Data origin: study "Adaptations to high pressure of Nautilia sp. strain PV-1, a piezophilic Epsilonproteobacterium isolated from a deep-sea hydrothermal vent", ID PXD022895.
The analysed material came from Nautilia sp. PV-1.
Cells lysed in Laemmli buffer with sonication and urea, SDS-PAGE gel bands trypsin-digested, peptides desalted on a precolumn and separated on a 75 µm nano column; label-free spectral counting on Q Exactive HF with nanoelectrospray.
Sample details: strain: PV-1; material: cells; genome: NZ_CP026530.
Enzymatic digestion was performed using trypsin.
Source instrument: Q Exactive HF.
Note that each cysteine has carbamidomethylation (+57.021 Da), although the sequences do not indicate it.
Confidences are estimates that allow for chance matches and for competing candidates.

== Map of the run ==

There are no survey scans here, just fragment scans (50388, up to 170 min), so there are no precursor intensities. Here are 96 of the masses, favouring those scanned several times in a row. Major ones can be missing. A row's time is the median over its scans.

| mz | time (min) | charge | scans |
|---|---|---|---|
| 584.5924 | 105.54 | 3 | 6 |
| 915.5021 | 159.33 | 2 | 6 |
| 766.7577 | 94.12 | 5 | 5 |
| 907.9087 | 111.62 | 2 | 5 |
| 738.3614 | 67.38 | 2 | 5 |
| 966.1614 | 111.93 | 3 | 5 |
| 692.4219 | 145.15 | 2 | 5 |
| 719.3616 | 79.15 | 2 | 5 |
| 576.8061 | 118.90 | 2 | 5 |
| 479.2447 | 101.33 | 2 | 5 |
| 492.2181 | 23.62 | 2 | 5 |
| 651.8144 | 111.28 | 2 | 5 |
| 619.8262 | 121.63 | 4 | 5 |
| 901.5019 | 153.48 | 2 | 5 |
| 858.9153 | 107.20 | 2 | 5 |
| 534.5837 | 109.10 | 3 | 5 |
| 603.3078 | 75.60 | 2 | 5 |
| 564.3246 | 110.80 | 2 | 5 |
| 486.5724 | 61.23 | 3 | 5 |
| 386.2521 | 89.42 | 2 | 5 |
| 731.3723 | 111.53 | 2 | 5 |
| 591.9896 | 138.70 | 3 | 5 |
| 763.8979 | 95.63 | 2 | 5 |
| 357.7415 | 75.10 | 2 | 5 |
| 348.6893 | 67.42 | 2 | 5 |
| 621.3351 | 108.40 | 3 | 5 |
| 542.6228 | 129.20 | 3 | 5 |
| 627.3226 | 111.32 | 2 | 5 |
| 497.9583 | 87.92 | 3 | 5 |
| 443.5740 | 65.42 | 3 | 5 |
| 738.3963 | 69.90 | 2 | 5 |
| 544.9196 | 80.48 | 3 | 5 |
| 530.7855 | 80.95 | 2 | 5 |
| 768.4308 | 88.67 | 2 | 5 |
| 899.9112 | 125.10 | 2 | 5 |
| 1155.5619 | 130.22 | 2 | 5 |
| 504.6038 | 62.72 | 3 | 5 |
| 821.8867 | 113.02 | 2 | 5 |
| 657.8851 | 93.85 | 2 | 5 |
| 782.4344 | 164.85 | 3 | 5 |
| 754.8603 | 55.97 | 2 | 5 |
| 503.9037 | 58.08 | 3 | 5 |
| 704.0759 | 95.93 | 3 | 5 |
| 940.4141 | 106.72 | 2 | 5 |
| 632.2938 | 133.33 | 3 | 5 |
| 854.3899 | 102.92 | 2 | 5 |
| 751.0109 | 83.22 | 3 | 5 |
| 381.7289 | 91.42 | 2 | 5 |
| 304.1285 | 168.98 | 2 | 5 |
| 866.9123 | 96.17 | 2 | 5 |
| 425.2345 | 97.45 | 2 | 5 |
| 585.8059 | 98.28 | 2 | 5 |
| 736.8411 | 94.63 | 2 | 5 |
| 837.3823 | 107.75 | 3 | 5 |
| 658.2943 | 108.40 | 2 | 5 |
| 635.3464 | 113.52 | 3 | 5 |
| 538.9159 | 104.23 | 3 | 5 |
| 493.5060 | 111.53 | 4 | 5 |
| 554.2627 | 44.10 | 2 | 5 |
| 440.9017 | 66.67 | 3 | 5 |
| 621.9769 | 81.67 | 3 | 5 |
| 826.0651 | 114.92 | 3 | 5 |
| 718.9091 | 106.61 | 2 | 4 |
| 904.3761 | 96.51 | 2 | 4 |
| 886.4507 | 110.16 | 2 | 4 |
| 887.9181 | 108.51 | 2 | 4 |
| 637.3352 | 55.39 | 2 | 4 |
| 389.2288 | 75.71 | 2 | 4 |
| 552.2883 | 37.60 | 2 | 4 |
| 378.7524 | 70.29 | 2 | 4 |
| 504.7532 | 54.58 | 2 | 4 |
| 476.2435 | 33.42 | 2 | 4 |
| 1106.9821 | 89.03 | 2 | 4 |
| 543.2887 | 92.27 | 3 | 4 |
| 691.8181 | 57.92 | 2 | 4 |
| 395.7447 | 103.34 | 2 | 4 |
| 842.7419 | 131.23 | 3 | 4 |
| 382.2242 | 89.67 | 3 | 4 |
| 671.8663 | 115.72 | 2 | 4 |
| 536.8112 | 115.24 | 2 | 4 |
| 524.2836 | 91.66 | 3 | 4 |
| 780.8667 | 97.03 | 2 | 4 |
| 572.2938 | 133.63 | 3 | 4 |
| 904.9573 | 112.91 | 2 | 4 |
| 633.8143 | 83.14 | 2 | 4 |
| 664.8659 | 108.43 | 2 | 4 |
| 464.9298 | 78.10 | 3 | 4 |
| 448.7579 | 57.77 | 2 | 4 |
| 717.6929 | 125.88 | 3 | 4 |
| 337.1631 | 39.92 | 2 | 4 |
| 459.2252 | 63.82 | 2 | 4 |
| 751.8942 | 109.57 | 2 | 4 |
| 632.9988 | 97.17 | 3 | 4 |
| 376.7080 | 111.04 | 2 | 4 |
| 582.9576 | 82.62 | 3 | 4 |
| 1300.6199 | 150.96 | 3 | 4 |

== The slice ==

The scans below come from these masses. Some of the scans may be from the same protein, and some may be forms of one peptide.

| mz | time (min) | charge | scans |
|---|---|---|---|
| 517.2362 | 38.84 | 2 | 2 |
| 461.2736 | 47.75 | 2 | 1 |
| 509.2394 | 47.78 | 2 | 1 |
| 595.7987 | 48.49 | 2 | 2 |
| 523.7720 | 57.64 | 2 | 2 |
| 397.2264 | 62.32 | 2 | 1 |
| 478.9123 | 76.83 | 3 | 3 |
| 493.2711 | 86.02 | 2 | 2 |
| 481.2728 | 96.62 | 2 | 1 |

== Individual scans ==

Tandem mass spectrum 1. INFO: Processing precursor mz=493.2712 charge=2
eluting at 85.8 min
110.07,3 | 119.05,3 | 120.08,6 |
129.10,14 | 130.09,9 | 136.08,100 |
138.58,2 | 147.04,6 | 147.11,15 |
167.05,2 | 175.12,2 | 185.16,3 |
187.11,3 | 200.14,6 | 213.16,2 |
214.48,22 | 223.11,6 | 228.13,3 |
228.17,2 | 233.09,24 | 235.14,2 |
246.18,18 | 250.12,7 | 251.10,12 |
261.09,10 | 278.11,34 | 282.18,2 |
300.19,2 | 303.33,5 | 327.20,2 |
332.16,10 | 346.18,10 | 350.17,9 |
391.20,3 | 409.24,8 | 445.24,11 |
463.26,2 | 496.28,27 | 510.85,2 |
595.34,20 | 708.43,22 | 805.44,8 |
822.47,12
Matched peaks:
147.11  y1
246.18  y2
409.24  y3
496.28  y4
595.34  y5
708.43  y6
822.47  y7
278.11  b2
391.20  b3
129.10  y1-H2O
130.09  y1-NH3
228.17  y2-H2O
805.44  y7-NH3
261.09  b2-NH3
250.12  a2
185.16  int(IV-CO)
187.11  int(VS)
200.14  int(NI-CO)
213.16  int(IV)
223.11  int(SY-CO)
228.13  int(NI)
233.09  int(SY-H2O)
251.10  int(SY)
282.18  int(IVS-H2O)
300.19  int(IVS)
327.20  int(NIV)
332.16  int(VSY-H2O)
350.17  int(VSY)
463.26  int(IVSY)
136.08  imm Y
Interpretation: YNIVSYVK [0.99]
From: PpiC domain-containing protein (NAMH_0972, B9L9R5, Nautilia profundicola)

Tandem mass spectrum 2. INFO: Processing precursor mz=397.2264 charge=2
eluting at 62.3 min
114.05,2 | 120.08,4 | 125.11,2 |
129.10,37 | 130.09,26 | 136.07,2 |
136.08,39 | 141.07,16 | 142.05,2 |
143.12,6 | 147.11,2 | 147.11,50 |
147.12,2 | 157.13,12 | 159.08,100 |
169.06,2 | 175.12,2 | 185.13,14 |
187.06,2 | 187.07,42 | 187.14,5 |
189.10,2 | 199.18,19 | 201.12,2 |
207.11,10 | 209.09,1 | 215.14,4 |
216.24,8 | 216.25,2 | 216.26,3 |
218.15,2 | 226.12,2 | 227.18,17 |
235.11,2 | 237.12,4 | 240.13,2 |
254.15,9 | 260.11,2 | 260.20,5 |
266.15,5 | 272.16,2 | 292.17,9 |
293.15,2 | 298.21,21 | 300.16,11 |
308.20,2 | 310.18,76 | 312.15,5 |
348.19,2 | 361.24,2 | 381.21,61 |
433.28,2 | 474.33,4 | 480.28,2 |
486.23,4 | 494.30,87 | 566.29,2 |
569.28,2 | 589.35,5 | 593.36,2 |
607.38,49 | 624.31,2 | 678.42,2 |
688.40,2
Matched peaks:
147.11  y1
310.18  y2
381.21  y3
494.30  y4
607.38  y5
678.42  y6
187.07  b2
300.16  b3
129.10  y1-H2O
130.09  y1-NH3
292.17  y2-H2O
293.15  y2-NH3
169.06  b2-H2O
159.08  a2
272.16  a3
157.13  int(AI-CO)
185.13  int(AI)
199.18  int(II-CO)
207.11  int(AY-CO)
227.18  int(II)
235.11  int(AY)
298.21  int(AII)
348.19  int(IAY)
136.08  imm Y
Interpretation: DAIIAYK [0.99]
From: PpiC domain-containing protein (NAMH_0972, B9L9R5, Nautilia profundicola)

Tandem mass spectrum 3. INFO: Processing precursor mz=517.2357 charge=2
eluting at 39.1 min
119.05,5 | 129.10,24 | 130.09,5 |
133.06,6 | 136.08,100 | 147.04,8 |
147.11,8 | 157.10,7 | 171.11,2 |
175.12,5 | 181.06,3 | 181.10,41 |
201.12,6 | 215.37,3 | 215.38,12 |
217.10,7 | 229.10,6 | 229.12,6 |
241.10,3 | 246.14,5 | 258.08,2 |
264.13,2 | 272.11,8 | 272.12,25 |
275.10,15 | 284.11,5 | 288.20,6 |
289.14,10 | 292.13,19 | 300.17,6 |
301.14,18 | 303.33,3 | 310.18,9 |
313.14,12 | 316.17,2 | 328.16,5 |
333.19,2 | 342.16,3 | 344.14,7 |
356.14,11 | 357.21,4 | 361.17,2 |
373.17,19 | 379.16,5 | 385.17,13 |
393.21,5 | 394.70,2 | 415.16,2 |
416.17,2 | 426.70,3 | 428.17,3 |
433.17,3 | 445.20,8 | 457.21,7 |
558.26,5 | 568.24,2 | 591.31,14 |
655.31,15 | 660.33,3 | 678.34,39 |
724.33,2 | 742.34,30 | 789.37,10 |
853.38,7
Matched peaks:
147.11  y1
310.18  y2
457.21  y3
558.26  y4
655.31  y5
328.16  y5++
742.34  y6
292.13  b2
379.16  b3
129.10  y1-H2O
130.09  y1-NH3
393.21  y3-CH4SO
591.31  y5-CH4SO
678.34  y6-CH4SO
724.33  y6-H2O
853.38  y7-NH3
426.70  y7-H2O++
275.10  b2-NH3
264.13  a2
433.17  int(SPTM(+15.99))
136.08  imm Y
Interpretation: YQSPTM(+15.99)YK [0.99]
From: PpiC domain-containing protein (NAMH_0972, B9L9R5, Nautilia profundicola)

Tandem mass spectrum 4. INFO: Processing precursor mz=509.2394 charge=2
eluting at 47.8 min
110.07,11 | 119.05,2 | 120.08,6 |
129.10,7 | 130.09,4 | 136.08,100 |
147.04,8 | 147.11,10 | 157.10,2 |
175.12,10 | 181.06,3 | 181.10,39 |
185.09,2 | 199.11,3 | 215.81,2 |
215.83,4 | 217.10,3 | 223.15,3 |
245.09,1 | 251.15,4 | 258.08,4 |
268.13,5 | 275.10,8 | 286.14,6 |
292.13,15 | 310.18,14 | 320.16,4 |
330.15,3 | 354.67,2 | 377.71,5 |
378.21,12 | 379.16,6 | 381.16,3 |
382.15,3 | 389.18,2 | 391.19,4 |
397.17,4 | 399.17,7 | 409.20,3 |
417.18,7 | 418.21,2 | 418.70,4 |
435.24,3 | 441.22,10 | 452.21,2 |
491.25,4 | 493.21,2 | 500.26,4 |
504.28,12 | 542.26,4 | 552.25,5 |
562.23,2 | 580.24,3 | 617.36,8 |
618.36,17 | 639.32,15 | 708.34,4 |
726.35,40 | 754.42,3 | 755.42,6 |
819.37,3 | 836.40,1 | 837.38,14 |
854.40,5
Relative to scan 3, this peptide measures about 15.99 Da lighter. Shared peaks include that scan's b2, b3, y1 and y2. Shifted by that mass, divided by the ion's charge: that scan's y3 to 441.22, y4 to 542.26, y5 to 639.32, y5++ to 320.16, y6 to 726.35.
Matched peaks:
147.11  y1
310.18  y2
441.22  y3
542.26  y4
639.32  y5
320.16  y5++
726.35  y6
854.40  y7
292.13  b2
379.16  b3
129.10  y1-H2O
130.09  y1-NH3
708.34  y6-H2O
354.67  y6-H2O++
836.40  y7-H2O
837.38  y7-NH3
418.70  y7-H2O++
275.10  b2-NH3
157.10  int(SP-CO)
181.10  int(PT-H2O)
185.09  int(SP)
199.11  int(PT)
268.13  int(SPT-H2O)
286.14  int(SPT)
330.15  int(PTM)
417.18  int(SPTM)
493.21  int(PTMY)
136.08  imm Y
Interpretation: YQSPTMYK [0.99]
From: PpiC domain-containing protein (NAMH_0972, B9L9R5, Nautilia profundicola)
Another precursor seems to contribute: FNHLITDR (2+, m/z 508.27): y1 175.12, y3 391.19, y4 504.28, y5 617.36, y6 754.42

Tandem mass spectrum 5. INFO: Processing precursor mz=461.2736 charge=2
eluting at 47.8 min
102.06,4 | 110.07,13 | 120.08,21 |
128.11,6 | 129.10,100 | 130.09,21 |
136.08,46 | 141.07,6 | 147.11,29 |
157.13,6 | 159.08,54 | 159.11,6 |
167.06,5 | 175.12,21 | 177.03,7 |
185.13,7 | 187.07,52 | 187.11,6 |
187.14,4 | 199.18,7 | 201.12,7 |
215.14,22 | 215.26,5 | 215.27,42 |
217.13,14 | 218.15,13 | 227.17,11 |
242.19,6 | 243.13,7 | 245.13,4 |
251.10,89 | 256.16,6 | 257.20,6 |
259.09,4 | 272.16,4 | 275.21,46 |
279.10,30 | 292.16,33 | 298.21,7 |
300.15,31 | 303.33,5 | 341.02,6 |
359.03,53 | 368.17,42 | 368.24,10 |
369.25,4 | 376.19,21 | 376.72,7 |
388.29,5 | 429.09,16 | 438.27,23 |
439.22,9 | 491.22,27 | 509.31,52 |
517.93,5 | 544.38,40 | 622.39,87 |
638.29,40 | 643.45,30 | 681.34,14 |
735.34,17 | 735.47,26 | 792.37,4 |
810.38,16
Relative to scan 2, this peptide measures about 128.09 Da heavier. Recurring here: that scan's b2, b3 and y1. Shifted by that mass: that scan's y2 to 438.27 (y3 here), y3 to 509.31 (y4 here), y4 to 622.39 (y5 here), y5 to 735.47 (y6 here).
Matched peaks:
147.11  y1
275.21  y2
438.27  y3
509.31  y4
622.39  y5
735.47  y6
368.24  y6++
187.07  b2
300.15  b3
129.10  y1-H2O
130.09  y1-NH3
257.20  y2-H2O
159.08  a2
272.16  a3
298.21  int(AII)
369.25  int(AIIA)
136.08  imm Y
Interpretation: DAIIAYKK [0.95]
From: PpiC domain-containing protein (NAMH_0972, B9L9R5, Nautilia profundicola)

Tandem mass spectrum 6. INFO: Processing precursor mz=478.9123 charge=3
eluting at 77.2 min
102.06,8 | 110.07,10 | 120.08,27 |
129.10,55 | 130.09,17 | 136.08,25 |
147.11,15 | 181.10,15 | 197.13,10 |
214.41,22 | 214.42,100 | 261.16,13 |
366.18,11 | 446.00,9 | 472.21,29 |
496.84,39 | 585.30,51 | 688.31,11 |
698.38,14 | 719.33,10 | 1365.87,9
Matched peaks: no ion series assigned
Interpretation: not identified

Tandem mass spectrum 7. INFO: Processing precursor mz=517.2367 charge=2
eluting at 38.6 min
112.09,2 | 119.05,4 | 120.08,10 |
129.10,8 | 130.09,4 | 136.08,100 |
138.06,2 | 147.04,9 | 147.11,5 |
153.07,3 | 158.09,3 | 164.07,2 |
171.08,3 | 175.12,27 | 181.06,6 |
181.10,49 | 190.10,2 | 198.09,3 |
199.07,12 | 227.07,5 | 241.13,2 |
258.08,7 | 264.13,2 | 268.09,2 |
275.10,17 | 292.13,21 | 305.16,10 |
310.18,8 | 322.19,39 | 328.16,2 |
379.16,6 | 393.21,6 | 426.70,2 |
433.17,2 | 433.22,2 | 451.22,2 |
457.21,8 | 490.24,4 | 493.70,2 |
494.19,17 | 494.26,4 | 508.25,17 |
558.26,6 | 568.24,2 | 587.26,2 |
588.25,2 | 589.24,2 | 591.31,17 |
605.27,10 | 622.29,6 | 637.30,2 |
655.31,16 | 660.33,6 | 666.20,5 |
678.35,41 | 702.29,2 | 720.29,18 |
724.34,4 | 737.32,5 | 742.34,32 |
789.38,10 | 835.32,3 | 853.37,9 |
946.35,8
Same precursor as scan 3. Shared peaks include that scan's b3, y1, y2, y3, y4, y5, y5++ and y6.
Matched peaks:
147.11  y1
310.18  y2
457.21  y3
558.26  y4
655.31  y5
328.16  y5++
742.34  y6
292.13  b2
379.16  b3
129.10  y1-H2O
130.09  y1-NH3
393.21  y3-CH4SO
494.26  y4-CH4SO
591.31  y5-CH4SO
637.30  y5-H2O
678.35  y6-CH4SO
724.34  y6-H2O
853.37  y7-NH3
426.70  y7-H2O++
275.10  b2-NH3
264.13  a2
433.17  int(SPTM(+15.99))
136.08  imm Y
Interpretation: YQSPTM(+15.99)YK [0.99]
From: PpiC domain-containing protein (NAMH_0972, B9L9R5, Nautilia profundicola)

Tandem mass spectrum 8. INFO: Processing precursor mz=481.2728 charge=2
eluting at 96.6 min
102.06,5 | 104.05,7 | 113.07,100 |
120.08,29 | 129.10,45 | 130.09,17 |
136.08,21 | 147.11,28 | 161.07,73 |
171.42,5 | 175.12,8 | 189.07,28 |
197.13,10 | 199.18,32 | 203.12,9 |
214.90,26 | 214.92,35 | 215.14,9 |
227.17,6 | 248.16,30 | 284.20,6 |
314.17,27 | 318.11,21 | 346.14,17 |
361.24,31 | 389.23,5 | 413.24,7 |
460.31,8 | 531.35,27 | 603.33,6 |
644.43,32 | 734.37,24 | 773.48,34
Matched peaks: no ion series assigned
Interpretation: no confident match

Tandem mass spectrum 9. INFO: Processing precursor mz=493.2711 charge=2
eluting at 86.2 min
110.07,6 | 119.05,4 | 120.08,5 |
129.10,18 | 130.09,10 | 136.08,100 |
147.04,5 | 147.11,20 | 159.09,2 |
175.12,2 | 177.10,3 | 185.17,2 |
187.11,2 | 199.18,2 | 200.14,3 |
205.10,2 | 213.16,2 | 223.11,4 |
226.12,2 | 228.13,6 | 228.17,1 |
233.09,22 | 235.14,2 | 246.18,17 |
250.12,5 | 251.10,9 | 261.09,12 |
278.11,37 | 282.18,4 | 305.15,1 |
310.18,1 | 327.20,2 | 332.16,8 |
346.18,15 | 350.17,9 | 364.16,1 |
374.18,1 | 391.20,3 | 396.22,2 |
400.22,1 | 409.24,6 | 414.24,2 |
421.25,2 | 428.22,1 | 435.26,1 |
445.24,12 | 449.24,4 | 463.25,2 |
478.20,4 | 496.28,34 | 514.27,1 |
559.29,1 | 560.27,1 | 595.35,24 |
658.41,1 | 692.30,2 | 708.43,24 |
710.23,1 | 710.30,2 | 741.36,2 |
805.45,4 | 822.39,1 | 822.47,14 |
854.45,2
The same precursor as scan 1 and at about the same time. The peaks in common include scan 1's b3, y1, y2, y3, y4, y5, y6 and y7.
Matched peaks:
147.11  y1
246.18  y2
409.24  y3
496.28  y4
595.35  y5
708.43  y6
822.47  y7
278.11  b2
391.20  b3
129.10  y1-H2O
130.09  y1-NH3
228.17  y2-H2O
805.45  y7-NH3
261.09  b2-NH3
374.18  b3-NH3
559.29  b5-H2O
560.27  b5-NH3
250.12  a2
185.17  int(IV-CO)
187.11  int(VS)
200.14  int(NI-CO)
213.16  int(IV)
223.11  int(SY-CO)
228.13  int(NI)
233.09  int(SY-H2O)
251.10  int(SY)
327.20  int(NIV)
332.16  int(VSY-H2O)
350.17  int(VSY)
414.24  int(NIVS)
449.24  int(VSYV)
463.25  int(IVSY)
136.08  imm Y
Interpretation: YNIVSYVK [0.99]
From: PpiC domain-containing protein (NAMH_0972, B9L9R5, Nautilia profundicola)

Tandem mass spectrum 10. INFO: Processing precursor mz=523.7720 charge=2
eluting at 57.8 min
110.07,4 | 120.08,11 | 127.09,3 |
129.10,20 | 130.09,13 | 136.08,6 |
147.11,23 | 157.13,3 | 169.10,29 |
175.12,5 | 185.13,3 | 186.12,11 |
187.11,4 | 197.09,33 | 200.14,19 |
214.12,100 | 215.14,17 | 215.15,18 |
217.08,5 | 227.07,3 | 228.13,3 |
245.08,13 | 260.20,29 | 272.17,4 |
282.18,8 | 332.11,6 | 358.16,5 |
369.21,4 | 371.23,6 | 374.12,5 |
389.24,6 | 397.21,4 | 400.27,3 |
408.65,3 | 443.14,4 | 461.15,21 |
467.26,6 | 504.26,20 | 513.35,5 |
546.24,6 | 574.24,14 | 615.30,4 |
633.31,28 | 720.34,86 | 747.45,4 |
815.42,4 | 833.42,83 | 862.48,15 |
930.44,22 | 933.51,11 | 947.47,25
Matched peaks:
147.11  y1
260.20  y2
389.24  y3
504.26  y4
633.31  y5
720.34  y6
833.42  y7
947.47  y8
214.12  b2
129.10  y1-H2O
130.09  y1-NH3
371.23  y3-H2O
615.30  y5-H2O
815.42  y7-H2O
930.44  y8-NH3
197.09  b2-NH3
397.21  b4-NH3
186.12  a2
200.14  int(NL-CO)
217.08  int(SE)
227.07  int(ED-H2O)
228.13  int(NL)
245.08  int(ED)
332.11  int(SED)
358.16  int(DEI)
374.12  int(EDE)
461.15  int(SEDE)
Interpretation: VNLSEDEIK [0.99]
From: PpiC domain-containing protein (NAMH_0972, B9L9R5, Nautilia profundicola)

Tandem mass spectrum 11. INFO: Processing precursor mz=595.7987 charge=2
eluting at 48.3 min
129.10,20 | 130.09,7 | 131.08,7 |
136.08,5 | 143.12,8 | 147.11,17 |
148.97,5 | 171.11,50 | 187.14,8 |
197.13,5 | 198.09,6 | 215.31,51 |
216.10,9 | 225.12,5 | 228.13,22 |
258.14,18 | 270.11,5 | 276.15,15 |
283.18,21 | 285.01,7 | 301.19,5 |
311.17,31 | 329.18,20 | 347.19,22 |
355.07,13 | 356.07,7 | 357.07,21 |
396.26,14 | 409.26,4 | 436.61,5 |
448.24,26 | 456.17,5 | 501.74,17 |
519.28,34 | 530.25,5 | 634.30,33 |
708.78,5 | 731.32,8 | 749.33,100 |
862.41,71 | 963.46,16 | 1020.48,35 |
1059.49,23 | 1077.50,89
Matched peaks:
147.11  y1
276.15  y2
347.19  y3
448.24  y4
519.28  y5
634.30  y6
749.33  y7
862.41  y8
963.46  y9
1020.48  y10
1077.50  y11
171.11  b2
228.13  b3
329.18  b4
129.10  y1-H2O
130.09  y1-NH3
258.14  y2-H2O
731.32  y7-H2O
501.74  y10-H2O++
1059.49  y11-H2O
530.25  y11-H2O++
311.17  b4-H2O
143.12  a2
301.19  a4
198.09  int(GGT-H2O)
216.10  int(GGT)
Interpretation: LGGTLDDATAEK [0.99]
From: PpiC domain-containing protein (NAMH_0972, B9L9R5, Nautilia profundicola)

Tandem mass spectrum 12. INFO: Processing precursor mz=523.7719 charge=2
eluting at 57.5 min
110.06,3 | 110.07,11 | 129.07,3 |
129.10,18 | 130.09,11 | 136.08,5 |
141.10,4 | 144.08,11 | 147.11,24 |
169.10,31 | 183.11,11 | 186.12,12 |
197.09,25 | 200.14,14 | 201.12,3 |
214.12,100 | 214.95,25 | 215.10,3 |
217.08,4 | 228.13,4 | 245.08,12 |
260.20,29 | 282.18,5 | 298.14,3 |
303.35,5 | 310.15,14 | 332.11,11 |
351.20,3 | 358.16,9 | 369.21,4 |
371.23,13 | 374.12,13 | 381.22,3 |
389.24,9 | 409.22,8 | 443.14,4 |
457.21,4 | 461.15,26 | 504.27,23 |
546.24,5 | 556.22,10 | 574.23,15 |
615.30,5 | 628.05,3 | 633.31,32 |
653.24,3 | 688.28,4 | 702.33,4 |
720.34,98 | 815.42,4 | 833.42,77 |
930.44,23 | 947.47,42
Same precursor as scan 10 and at about the same time. Recurring here: that scan's y1, y2, y3, y4, y5, y6, y7 and y8.
Matched peaks:
147.11  y1
260.20  y2
389.24  y3
504.27  y4
633.31  y5
720.34  y6
833.42  y7
947.47  y8
214.12  b2
129.10  y1-H2O
130.09  y1-NH3
371.23  y3-H2O
615.30  y5-H2O
702.33  y6-H2O
815.42  y7-H2O
930.44  y8-NH3
197.09  b2-NH3
186.12  a2
183.11  int(LS-H2O)
200.14  int(NL-CO)
201.12  int(LS)
217.08  int(SE)
228.13  int(NL)
245.08  int(ED)
332.11  int(SED)
358.16  int(DEI)
374.12  int(EDE)
461.15  int(SEDE)
Interpretation: VNLSEDEIK [0.99]
From: PpiC domain-containing protein (NAMH_0972, B9L9R5, Nautilia profundicola)

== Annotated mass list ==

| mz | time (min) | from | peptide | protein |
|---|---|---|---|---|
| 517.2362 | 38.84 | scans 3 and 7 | YQSPTM(+15.99)YK | PpiC domain-containing protein (B9L9R5) |
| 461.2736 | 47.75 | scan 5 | DAIIAYKK | PpiC domain-containing protein (B9L9R5) |
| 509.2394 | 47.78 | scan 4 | YQSPTMYK | PpiC domain-containing protein (B9L9R5) |
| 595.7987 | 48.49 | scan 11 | LGGTLDDATAEK | PpiC domain-containing protein (B9L9R5) |
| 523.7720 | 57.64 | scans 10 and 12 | VNLSEDEIK | PpiC domain-containing protein (B9L9R5) |
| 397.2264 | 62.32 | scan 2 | DAIIAYK | PpiC domain-containing protein (B9L9R5) |
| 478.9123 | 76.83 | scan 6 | unknown | - |
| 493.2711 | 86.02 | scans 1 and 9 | YNIVSYVK | PpiC domain-containing protein (B9L9R5) |
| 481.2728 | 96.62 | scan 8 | unknown | - |

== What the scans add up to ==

- Scans 1, 2, 3, 4, 5, 7, 9, 10, 11 and 12: 6 peptides of PpiC domain-containing protein (NAMH_0972, B9L9R5, Nautilia profundicola). These scans cover residues 71-82, 194-202, 212-219, 276-283 and 471-478 of its 478 residues.